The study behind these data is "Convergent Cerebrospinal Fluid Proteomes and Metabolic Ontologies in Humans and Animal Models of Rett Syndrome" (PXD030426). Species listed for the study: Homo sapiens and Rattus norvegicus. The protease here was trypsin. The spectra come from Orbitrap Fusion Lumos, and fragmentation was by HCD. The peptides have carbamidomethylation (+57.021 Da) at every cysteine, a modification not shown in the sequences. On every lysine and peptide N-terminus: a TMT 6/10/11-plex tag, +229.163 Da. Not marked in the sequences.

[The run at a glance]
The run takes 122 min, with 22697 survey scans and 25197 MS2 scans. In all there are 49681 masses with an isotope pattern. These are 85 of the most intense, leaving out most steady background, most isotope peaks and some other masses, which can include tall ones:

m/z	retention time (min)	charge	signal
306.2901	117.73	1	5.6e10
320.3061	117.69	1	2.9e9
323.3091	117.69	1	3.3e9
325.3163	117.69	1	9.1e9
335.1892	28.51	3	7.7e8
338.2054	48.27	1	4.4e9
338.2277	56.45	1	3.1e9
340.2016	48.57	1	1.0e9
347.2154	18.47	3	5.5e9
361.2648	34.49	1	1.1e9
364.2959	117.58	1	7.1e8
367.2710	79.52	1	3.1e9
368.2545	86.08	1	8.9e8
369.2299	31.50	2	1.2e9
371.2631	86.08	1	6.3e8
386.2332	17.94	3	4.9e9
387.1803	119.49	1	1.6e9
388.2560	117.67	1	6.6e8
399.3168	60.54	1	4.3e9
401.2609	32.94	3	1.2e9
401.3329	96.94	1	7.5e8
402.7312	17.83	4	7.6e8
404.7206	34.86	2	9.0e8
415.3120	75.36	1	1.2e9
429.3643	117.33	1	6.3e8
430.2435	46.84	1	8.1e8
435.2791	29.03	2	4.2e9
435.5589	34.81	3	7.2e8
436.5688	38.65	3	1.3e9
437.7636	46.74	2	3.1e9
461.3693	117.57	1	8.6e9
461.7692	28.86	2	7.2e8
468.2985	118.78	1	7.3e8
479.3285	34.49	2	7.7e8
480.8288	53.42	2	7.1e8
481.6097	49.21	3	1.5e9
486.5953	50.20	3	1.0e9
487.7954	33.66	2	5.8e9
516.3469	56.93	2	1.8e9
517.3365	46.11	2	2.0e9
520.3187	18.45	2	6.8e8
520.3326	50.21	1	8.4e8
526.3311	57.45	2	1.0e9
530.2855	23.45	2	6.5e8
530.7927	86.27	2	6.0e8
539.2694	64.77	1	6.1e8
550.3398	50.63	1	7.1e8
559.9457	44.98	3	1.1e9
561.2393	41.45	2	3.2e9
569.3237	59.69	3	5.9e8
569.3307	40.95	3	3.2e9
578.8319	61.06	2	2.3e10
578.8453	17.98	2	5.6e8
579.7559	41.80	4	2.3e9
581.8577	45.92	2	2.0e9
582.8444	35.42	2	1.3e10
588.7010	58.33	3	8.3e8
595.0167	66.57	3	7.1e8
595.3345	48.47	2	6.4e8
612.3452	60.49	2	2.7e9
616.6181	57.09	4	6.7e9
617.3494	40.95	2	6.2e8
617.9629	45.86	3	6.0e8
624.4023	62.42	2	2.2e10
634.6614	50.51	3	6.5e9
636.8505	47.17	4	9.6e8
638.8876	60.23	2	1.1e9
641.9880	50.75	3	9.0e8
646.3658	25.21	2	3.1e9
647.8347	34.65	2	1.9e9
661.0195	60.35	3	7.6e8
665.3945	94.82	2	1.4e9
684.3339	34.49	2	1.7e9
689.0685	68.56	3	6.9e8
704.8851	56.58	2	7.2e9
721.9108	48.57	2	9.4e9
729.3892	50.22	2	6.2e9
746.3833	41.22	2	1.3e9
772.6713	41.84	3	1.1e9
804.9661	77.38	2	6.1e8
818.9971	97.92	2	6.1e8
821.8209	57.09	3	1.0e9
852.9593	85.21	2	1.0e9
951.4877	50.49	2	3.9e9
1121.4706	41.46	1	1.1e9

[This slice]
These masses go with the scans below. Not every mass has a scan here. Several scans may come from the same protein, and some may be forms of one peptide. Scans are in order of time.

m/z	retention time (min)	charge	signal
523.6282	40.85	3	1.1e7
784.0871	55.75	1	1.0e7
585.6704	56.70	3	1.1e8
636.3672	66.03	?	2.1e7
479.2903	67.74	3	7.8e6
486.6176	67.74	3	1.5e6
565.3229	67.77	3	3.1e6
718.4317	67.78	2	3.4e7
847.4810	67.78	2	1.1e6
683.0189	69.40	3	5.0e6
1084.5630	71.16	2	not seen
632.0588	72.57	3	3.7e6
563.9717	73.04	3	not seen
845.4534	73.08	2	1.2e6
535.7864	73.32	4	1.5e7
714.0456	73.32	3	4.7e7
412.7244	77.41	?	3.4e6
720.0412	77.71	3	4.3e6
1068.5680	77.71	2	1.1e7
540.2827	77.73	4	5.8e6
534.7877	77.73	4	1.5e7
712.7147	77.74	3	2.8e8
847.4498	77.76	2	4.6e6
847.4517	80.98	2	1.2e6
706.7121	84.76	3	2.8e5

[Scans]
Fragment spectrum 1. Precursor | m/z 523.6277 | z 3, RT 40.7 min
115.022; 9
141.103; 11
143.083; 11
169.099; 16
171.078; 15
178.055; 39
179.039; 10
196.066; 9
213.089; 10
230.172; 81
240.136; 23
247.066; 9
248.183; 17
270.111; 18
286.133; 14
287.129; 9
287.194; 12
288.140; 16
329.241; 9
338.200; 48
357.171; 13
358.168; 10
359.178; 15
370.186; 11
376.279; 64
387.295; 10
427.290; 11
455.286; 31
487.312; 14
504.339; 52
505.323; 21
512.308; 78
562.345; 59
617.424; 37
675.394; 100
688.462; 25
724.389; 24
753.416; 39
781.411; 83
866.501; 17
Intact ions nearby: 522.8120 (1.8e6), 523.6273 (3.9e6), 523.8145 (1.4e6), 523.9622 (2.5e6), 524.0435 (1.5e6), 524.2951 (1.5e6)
What each peak is: 230.172 -> cleaved tag, 370.186 -> b5++, 376.279 -> y1
Proposed peptide: AHDADLGINGK
Confidence in the match: 0.45
Not ruled out: IESYEGREK (prob. 0.05)

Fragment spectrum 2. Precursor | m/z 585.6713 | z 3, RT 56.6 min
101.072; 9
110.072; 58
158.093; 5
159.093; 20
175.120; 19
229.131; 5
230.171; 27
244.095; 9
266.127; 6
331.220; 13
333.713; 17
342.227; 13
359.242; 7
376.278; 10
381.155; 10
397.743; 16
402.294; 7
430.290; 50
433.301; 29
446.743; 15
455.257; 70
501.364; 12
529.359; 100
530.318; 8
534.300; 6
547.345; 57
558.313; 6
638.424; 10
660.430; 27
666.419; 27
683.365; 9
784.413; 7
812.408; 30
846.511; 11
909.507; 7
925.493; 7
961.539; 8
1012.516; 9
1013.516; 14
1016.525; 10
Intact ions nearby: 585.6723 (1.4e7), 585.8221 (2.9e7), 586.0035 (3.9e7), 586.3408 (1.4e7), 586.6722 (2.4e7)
What each peak is: 101.072 -> imm(Q), 110.072 -> imm(H), 159.093 -> imm(W), 230.171 -> cleaved tag, 244.095 -> internal QD, 266.127 -> internal HQ, 331.220 -> b1, 333.713 -> b4++, 376.278 -> y1, 381.155 -> internal HQD, 397.743 -> b5++, 402.294 -> a2, 430.290 -> b2, 433.301 -> y2, 446.743 -> b6-NH3++, 455.257 -> b6++, 501.364 -> a3, 529.359 -> b3, 530.318 -> y3-NH3, 547.345 -> y3, 638.424 -> a4, 660.430 -> y4, 666.419 -> b4, 846.511 -> y5, 909.507 -> b6, 961.539 -> y6
Proposed peptide: TVVHQDWLNGK
Confidence in the match: 0.99

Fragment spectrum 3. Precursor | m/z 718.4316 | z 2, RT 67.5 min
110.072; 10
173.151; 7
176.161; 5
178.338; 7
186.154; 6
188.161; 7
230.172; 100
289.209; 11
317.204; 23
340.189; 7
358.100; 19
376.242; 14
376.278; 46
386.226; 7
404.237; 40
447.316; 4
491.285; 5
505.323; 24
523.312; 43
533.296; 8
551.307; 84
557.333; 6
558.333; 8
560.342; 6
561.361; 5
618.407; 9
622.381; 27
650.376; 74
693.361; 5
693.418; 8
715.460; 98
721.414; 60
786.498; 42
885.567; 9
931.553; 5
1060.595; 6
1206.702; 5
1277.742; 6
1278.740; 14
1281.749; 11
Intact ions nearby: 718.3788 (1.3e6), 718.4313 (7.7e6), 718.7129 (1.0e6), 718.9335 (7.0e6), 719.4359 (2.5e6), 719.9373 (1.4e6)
What each peak is: 230.172 -> cleaved tag, 289.209 -> a1, 317.204 -> b1, 340.189 -> internal PLE, 376.242 -> a2, 376.278 -> y1, 386.226 -> b2-H2O, 404.237 -> b2, 505.323 -> y2, 523.312 -> a3, 533.296 -> b3-H2O, 551.307 -> b3, 560.342 -> y8++, 618.407 -> y3, 622.381 -> a4, 650.376 -> b4, 693.418 -> a5, 715.460 -> y4, 721.414 -> b5, 786.498 -> y5, 885.567 -> y6, 931.553 -> b7, 1060.595 -> b8
Proposed peptide: SSFVAPLEK
Confidence in the match: 0.99

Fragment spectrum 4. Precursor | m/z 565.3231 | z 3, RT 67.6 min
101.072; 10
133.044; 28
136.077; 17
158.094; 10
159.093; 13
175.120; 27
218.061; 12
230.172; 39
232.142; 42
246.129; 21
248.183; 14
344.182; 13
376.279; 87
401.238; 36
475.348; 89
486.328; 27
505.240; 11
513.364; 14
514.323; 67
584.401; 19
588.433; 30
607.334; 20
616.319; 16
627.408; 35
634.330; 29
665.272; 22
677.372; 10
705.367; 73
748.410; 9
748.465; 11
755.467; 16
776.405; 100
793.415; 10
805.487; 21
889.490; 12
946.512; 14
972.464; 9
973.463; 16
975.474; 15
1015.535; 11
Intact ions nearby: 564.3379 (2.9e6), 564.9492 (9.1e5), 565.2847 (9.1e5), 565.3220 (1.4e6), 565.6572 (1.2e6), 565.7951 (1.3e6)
What each peak is: 133.044 -> imm(C(cam)), 218.061 -> internal GC, 230.172 -> cleaved tag, 376.279 -> y1, 475.348 -> y2, 588.433 -> y3, 616.319 -> b4-H2O, 634.330 -> b4, 677.372 -> a5, 705.367 -> b5, 748.410 -> a6, 748.465 -> y4, 776.405 -> b6, 805.487 -> y5, 889.490 -> b7, 946.512 -> b8
Proposed peptide: SESTAALGCLVK
Confidence in the match: 0.99

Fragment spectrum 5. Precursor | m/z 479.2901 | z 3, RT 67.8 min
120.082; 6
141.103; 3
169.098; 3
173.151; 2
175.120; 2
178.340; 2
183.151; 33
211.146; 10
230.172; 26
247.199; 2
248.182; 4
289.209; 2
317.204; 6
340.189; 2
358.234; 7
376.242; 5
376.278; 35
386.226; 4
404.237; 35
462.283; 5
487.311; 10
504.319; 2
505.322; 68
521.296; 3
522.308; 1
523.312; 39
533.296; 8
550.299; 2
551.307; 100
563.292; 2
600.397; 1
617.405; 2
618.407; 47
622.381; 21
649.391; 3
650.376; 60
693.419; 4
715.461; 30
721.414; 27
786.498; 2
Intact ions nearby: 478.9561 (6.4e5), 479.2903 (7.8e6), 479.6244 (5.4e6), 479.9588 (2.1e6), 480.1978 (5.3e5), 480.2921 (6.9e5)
Same neutral mass as scan 3, at another charge and at about the same time. Recurring here: scan 3's b3, b4, b5, y1, y2, y3, y4 and y5.
What each peak is: 120.082 -> imm(F), 141.103 -> internal AP-CO, 169.098 -> internal AP, 183.151 -> internal PL-CO, 211.146 -> internal PL, 230.172 -> cleaved tag, 289.209 -> a1, 317.204 -> b1, 340.189 -> internal PLE, 358.234 -> y4++, 376.242 -> a2, 376.278 -> y1, 386.226 -> b2-H2O, 404.237 -> b2, 487.311 -> y2-H2O, 505.322 -> y2, 523.312 -> a3, 533.296 -> b3-H2O, 551.307 -> b3, 600.397 -> y3-H2O, 618.407 -> y3, 622.381 -> a4, 650.376 -> b4, 693.419 -> a5, 715.461 -> y4, 721.414 -> b5, 786.498 -> y5
Proposed peptide: SSFVAPLEK
Confidence in the match: 0.99

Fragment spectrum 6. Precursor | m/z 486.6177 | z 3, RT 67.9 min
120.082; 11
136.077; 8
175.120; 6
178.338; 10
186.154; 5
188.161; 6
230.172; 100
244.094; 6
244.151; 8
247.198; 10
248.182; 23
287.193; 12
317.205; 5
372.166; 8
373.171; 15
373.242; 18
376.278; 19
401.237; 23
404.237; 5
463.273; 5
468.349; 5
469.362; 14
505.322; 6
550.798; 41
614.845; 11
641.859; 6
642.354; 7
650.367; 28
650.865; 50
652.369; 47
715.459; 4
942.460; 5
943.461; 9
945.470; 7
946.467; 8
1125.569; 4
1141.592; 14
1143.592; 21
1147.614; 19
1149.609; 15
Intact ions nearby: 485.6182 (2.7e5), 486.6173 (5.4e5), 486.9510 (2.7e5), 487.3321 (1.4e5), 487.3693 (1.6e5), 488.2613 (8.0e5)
What each peak is: none
Proposed peptide: no reliable match

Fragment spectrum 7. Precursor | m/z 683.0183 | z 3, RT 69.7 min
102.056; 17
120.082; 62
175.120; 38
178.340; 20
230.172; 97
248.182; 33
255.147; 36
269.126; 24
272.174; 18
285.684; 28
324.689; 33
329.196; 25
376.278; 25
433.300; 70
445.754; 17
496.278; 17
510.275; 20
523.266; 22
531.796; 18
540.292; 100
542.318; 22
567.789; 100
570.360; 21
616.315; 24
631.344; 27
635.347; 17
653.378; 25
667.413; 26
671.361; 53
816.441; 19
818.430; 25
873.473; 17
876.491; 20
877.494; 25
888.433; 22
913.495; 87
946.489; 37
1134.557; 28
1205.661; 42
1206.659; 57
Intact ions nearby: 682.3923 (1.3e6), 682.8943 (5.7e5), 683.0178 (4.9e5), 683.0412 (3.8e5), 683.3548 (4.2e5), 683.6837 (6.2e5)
What each peak is: 102.056 -> imm(E), 120.082 -> imm(F), 175.120 -> y1, 230.172 -> cleaved tag, 255.147 -> y2-NH3, 269.126 -> internal PGN, 272.174 -> y2, 324.689 -> b3++, 445.754 -> b5++, 510.275 -> b6++, 523.266 -> y5-NH3, 540.292 -> y5, 567.789 -> b7++, 616.315 -> b8++, 631.344 -> b3-NH3, 653.378 -> y6, 816.441 -> y7, 873.473 -> b5-NH3, 913.495 -> y8
Proposed peptide: FRDLEEDPYLPGNPR
Confidence in the match: 0.99

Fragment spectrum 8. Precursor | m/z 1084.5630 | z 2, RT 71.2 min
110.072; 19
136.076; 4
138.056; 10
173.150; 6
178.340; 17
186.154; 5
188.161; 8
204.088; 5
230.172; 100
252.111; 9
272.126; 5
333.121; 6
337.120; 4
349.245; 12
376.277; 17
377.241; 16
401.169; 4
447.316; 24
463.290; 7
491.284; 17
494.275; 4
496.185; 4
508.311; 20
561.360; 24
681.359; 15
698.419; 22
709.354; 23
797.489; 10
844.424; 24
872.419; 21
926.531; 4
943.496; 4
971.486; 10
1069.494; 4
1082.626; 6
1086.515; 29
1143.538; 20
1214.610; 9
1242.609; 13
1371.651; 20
What each peak is: 110.072 -> imm(H), 136.076 -> imm(Y), 230.172 -> cleaved tag, 252.111 -> internal HN, 272.126 -> internal VDG, 333.121 -> internal NW(+31.99), 349.245 -> a1, 376.277 -> y1, 377.241 -> b1, 401.169 -> internal DGVE, 447.316 -> y2, 463.290 -> a2, 491.284 -> b2, 496.185 -> internal NW(+31.99)Y, 561.360 -> y3, 681.359 -> a3, 698.419 -> y4, 709.354 -> b3, 797.489 -> y5, 844.424 -> a4, 872.419 -> b4, 926.531 -> y6, 943.496 -> a5, 971.486 -> b5, 1069.494 -> b6-NH3, 1082.626 -> y8, 1086.515 -> b6, 1143.538 -> b7, 1214.610 -> a8, 1242.609 -> b8, 1371.651 -> b9
Proposed peptide: FNW(+31.99)YVDGVEVHNAK
Confidence in the match: 0.90

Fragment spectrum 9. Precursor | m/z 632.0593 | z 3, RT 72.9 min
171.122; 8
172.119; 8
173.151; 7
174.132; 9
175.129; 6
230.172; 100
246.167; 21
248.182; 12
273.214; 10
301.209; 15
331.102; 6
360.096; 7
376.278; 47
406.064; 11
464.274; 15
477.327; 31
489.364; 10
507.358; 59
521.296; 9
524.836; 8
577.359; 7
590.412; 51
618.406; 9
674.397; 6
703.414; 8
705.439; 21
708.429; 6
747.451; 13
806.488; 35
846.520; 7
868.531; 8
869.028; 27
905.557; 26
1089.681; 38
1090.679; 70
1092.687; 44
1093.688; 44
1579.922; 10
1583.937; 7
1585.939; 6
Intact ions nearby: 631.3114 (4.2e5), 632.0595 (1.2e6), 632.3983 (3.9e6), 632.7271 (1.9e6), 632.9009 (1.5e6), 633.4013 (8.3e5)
What each peak is: 230.172 -> cleaved tag, 273.214 -> a1, 301.209 -> b1, 376.278 -> y1, 464.274 -> b2, 489.364 -> y2, 524.836 -> b5++, 577.359 -> b3, 618.406 -> y3, 703.414 -> b8++, 747.451 -> y4, 846.520 -> y5
Proposed peptide: AYINKVEELK
Confidence in the match: 0.99

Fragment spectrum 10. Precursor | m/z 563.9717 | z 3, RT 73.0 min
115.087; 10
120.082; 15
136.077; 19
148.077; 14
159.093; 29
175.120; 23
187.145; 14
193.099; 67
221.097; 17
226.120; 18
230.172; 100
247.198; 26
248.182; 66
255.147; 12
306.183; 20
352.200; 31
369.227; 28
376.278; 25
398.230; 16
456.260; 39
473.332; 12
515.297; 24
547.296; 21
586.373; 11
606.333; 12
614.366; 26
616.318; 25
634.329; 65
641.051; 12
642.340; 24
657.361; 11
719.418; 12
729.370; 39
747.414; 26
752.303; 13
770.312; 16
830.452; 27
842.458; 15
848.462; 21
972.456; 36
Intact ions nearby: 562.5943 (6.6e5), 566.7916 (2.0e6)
What each peak is: 159.093 -> imm(W), 175.120 -> y1, 230.172 -> cleaved tag, 255.147 -> y2-NH3, 352.200 -> y3-NH3, 369.227 -> y3, 456.260 -> y4, 547.296 -> b3, 606.333 -> a4, 616.318 -> b4-H2O, 634.329 -> b4, 642.340 -> y5, 719.418 -> a5, 729.370 -> y6, 747.414 -> b5, 830.452 -> b6-H2O, 842.458 -> y7, 848.462 -> b6
Proposed peptide: SETSITLSWSPPR
Confidence in the match: 0.99

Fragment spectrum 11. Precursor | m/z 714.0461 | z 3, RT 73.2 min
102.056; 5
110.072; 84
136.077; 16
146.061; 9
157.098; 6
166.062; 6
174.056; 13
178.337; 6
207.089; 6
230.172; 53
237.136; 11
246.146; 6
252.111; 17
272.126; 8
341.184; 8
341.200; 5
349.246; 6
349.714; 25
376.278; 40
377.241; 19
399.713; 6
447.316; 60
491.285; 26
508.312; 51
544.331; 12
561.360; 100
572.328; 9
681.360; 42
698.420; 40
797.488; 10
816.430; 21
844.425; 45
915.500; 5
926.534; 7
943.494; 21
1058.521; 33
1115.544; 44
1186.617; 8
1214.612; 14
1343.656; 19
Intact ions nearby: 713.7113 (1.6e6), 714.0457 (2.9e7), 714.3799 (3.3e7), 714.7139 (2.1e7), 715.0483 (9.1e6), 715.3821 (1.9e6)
Against scan 8, the neutral mass is about 27.99 Da lighter. Shared peaks include scan 8's b1, b2, y1, y2, y3, y4, y5 and y6. Shifted by that mass: that scan's b3 to 681.360, b4 to 844.425, b5 to 943.494, b6 to 1058.521, b7 to 1115.544.
What each peak is: 102.056 -> imm(E), 110.072 -> imm(H), 136.077 -> imm(Y), 157.098 -> internal GV, 230.172 -> cleaved tag, 237.136 -> internal VH, 252.111 -> internal HN, 272.126 -> internal VDG, 341.200 -> y4-NH3++, 349.246 -> a1, 349.714 -> y4++, 376.278 -> y1, 377.241 -> b1, 447.316 -> y2, 491.285 -> b2, 544.331 -> y3-NH3, 561.360 -> y3, 681.360 -> b3, 698.420 -> y4, 797.488 -> y5, 816.430 -> y12-H2O++, 844.425 -> b4, 915.500 -> a5, 926.534 -> y6, 943.494 -> b5, 1058.521 -> b6, 1115.544 -> b7, 1186.617 -> a8, 1214.612 -> b8, 1343.656 -> b9
Proposed peptide: FNW(+3.99)YVDGVEVHNAK
Confidence in the match: 0.90

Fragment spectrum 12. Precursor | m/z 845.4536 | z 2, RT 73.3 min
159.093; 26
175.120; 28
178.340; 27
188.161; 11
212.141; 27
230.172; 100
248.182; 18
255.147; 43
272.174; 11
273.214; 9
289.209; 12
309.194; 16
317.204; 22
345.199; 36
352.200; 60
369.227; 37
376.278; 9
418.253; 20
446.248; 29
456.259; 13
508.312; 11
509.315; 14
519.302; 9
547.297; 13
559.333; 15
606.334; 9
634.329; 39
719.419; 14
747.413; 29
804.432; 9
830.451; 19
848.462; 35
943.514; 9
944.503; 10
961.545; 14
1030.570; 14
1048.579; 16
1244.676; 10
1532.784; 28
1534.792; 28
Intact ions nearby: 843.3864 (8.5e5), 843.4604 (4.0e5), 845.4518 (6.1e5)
The same neutral mass as scan 10, in a different charge state and at about the same time. Recurring here: that scan's b3, b4, b5, b6, y1, y3 and y4.
What each peak is: 159.093 -> imm(W), 175.120 -> y1, 230.172 -> cleaved tag, 255.147 -> y2-NH3, 272.174 -> y2, 289.209 -> a1, 317.204 -> b1, 352.200 -> y3-NH3, 369.227 -> y3, 418.253 -> a2, 446.248 -> b2, 456.259 -> y4, 519.302 -> a3, 547.297 -> b3, 606.334 -> a4, 634.329 -> b4, 719.419 -> a5, 747.413 -> b5, 830.451 -> b6-H2O, 848.462 -> b6, 943.514 -> y8, 961.545 -> b7, 1030.570 -> b8-H2O, 1048.579 -> b8, 1244.676 -> y11
Proposed peptide: SETSITLSWSPPR
Confidence in the match: 0.99

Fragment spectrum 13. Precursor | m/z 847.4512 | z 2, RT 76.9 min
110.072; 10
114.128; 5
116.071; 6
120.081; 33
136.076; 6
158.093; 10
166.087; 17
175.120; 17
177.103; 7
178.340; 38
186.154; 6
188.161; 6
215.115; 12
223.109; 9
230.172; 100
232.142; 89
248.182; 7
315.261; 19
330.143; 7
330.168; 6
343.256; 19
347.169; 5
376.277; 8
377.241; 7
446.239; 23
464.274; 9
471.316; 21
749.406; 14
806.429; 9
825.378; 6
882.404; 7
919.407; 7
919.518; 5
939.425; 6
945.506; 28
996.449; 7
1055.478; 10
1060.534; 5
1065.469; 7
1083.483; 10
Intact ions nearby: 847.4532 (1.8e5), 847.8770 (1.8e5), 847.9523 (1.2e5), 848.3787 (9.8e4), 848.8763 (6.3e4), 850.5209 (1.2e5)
What each peak is: 136.076 -> imm(Y), 158.093 -> y1-NH3, 175.120 -> y1, 215.115 -> y2-NH3, 230.172 -> cleaved tag, 232.142 -> y2, 315.261 -> a1, 330.143 -> y3-NH3, 330.168 -> internal TLD, 343.256 -> b1, 347.169 -> y3, 446.239 -> y4, 471.316 -> b2, 749.406 -> b4, 806.429 -> b5, 919.518 -> b6, 945.506 -> y9, 1060.534 -> y10
Proposed peptide: IQYN(+0.98)GLTLDVDGR
Confidence in the match: 0.99

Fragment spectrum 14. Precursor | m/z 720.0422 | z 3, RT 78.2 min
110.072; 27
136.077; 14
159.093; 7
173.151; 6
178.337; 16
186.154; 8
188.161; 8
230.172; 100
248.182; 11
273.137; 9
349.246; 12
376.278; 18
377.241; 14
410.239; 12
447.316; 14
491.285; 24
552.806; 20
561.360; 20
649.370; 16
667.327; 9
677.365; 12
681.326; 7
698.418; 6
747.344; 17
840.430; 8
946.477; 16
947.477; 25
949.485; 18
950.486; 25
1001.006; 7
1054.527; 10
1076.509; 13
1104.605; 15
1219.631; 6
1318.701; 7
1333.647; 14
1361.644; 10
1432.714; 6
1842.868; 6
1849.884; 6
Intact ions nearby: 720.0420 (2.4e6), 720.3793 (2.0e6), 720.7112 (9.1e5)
Relative to scan 8, the neutral mass is about 10.01 Da lighter. The peaks in common include scan 8's b1, b2, y1, y2, y3 and y4. Moved by the same mass: scan 8's b9 to 1361.644.
What each peak is: 110.072 -> imm(H), 136.077 -> imm(Y), 159.093 -> imm(W), 230.172 -> cleaved tag, 349.246 -> a1, 376.278 -> y1, 377.241 -> b1, 447.316 -> y2, 491.285 -> b2, 552.806 -> y8++, 561.360 -> y3, 649.370 -> a3, 677.365 -> b3, 698.418 -> y4, 840.430 -> b4, 1054.527 -> b6, 1104.605 -> y8, 1219.631 -> y9, 1318.701 -> y10, 1333.647 -> a9, 1361.644 -> b9
Proposed peptide: FNWYVDGVEVHNAK + a sodium ion in place of a proton (+21.982 Da) (site open)
Confidence in the match: 0.90

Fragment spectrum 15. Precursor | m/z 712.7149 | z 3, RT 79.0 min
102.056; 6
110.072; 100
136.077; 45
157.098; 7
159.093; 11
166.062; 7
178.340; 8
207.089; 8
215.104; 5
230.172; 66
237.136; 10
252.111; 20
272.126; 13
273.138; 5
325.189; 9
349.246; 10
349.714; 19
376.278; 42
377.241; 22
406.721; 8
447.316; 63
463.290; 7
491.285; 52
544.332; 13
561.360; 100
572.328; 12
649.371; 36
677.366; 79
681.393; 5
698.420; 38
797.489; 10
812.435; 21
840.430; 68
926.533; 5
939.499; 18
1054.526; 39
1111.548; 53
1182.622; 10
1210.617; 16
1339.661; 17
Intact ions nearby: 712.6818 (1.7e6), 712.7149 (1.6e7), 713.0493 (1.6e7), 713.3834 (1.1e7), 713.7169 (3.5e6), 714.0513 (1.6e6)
Against scan 11, this peptide measures about 3.99 Da lighter. Shared peaks include that scan's b2, y1, y2, y3, y4, y4++, y5 and y6. Moved by the same mass: scan 11's b3 to 677.366, b4 to 840.430, b5 to 939.499, b6 to 1054.526, b7 to 1111.548.
What each peak is: 102.056 -> imm(E), 110.072 -> imm(H), 136.077 -> imm(Y), 157.098 -> internal GV, 159.093 -> imm(W), 215.104 -> internal VD, 230.172 -> cleaved tag, 237.136 -> internal VH, 252.111 -> internal HN, 272.126 -> internal VDG, 349.246 -> a1, 349.714 -> y4++, 376.278 -> y1, 377.241 -> b1, 447.316 -> y2, 463.290 -> a2, 491.285 -> b2, 544.332 -> y3-NH3, 561.360 -> y3, 649.371 -> a3, 677.366 -> b3, 681.393 -> y4-NH3, 698.420 -> y4, 797.489 -> y5, 812.435 -> a4, 840.430 -> b4, 926.533 -> y6, 939.499 -> b5, 1054.526 -> b6, 1111.548 -> b7, 1182.622 -> a8, 1210.617 -> b8, 1339.661 -> b9
Proposed peptide: FNWYVDGVEVHNAK
Confidence in the match: 0.99

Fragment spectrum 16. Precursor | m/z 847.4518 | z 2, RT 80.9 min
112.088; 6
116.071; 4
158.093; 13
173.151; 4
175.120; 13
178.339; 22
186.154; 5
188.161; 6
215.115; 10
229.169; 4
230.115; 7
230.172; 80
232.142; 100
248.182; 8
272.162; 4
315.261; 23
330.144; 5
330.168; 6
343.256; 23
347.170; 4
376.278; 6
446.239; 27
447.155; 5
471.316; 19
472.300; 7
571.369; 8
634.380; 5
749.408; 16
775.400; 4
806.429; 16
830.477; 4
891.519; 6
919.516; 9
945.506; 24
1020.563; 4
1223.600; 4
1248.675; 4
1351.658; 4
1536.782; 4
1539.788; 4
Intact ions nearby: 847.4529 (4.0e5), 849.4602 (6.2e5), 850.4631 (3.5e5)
The same precursor as scan 13, but 4 min later. The peaks in common include scan 13's b4, b5, b6, y1, y2, y3, y4 and y9.
What each peak is: 112.088 -> imm(R-NH3), 158.093 -> y1-NH3, 175.120 -> y1, 215.115 -> y2-NH3, 230.172 -> cleaved tag, 232.142 -> y2, 272.162 -> internal GLT, 315.261 -> a1, 330.144 -> y3-NH3, 330.168 -> internal TLD, 343.256 -> b1, 347.170 -> y3, 446.239 -> y4, 471.316 -> b2, 634.380 -> b3, 749.408 -> b4, 775.400 -> y7, 806.429 -> b5, 891.519 -> a6, 919.516 -> b6, 945.506 -> y9, 1020.563 -> b7, 1223.600 -> y11, 1248.675 -> b9, 1351.658 -> y12
Proposed peptide: IQYN(+0.98)GLTLDVDGR
Confidence in the match: 0.99

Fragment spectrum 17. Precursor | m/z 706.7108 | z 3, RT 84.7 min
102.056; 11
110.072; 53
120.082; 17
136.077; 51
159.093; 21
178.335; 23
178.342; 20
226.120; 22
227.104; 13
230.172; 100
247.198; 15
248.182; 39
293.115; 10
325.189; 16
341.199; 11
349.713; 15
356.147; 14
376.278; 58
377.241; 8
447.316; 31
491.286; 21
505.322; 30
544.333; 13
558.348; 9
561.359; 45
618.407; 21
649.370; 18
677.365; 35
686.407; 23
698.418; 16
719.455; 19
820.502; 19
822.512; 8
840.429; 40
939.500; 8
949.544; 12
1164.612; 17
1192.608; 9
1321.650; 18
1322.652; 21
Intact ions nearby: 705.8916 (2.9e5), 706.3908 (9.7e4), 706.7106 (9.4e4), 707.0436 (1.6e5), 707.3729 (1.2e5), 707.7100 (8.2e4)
Against scan 15, this peptide measures about 18.01 Da lighter. Recurring here: that scan's b3, b4, b5, y1, y2, y3, y4 and y4++. Moved by the same mass: that scan's b8 to 1192.608, b9 to 1321.650.
What each peak is: 102.056 -> imm(E), 110.072 -> imm(H), 120.082 -> imm(F), 136.077 -> imm(Y), 159.093 -> imm(W), 230.172 -> cleaved tag, 341.199 -> y4-NH3++, 349.713 -> y4++, 376.278 -> y1, 377.241 -> b1, 447.316 -> y2, 491.286 -> b2, 544.333 -> y3-NH3, 561.359 -> y3, 649.370 -> a3, 677.365 -> b3, 698.418 -> y4, 840.429 -> b4, 939.500 -> b5, 1164.612 -> a8, 1192.608 -> b8, 1321.650 -> b9, 1322.652 -> b9 M+1
Proposed peptide: FNWYVD(-18.01)GVEVHNAK
Confidence in the match: 0.80

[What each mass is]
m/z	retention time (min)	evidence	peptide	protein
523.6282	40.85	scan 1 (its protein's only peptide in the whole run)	AHDADLGINGK (only a guess)	PCDH12, if the peptide is right (rests on one peptide)
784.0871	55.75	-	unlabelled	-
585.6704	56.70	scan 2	TVVHQDWLNGK	IGHG2
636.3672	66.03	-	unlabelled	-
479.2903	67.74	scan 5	SSFVAPLEK	SERPINF1
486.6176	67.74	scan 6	unlabelled	-
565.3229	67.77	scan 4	SESTAALGCLVK	IGHG2 (or a close relative)
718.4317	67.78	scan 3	SSFVAPLEK	SERPINF1
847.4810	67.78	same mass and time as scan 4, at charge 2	SESTAALGCLVK	IGHG2 (or a close relative)
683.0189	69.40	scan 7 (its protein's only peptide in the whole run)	FRDLEEDPYLPGNPR	IDS (rests on one peptide)
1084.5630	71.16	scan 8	FNW(+31.99)YVDGVEVHNAK	IGHG2 (or a close relative)
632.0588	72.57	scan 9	AYINKVEELK	DBI
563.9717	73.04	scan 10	SETSITLSWSPPR	PTPRS
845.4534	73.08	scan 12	SETSITLSWSPPR	PTPRS
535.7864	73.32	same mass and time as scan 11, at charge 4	FNW(+3.99)YVDGVEVHNAK	IGHG2 (or a close relative)
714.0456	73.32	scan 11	FNW(+3.99)YVDGVEVHNAK	IGHG2 (or a close relative)
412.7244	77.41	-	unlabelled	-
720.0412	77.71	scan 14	FNWYVDGVEVHNAK with a sodium ion in place of a proton (+21.982 Da); the site is not settled	IGHG2 (or a close relative)
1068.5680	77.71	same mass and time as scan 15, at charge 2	FNWYVDGVEVHNAK	IGHG2 (or a close relative)
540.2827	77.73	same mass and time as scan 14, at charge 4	FNWYVDGVEVHNAK and a sodium ion in place of a proton (+21.982 Da), position not fixed by the fragments	IGHG2 (or a close relative)
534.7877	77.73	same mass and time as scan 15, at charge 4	FNWYVDGVEVHNAK	IGHG2 (or a close relative)
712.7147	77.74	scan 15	FNWYVDGVEVHNAK	IGHG2 (or a close relative)
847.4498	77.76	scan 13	IQYN(+0.98)GLTLDVDGR	PTPRS
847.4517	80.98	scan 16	IQYN(+0.98)GLTLDVDGR	PTPRS
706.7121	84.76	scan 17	FNWYVD(-18.01)GVEVHNAK (uncertain)	IGHG2 (or a close relative), if the peptide is right

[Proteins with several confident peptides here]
- Scans 2, 4, 8, 11, 14 and 15: 3 peptides of Immunoglobulin heavy constant gamma 2 (IGHG2, P01859, Homo sapiens). These scans cover residues 19-30, 154-167 and 186-196 of its 395 residues. 2 of the peptides could also come from a close relative. Scan 17 may belong here too.
- Scans 10, 12, 13 and 16: 2 peptides of Receptor-type tyrosine-protein phosphatase S (PTPRS, Q13332, Homo sapiens). These scans cover residues 537-549 and 1068-1080 of its 1948 residues.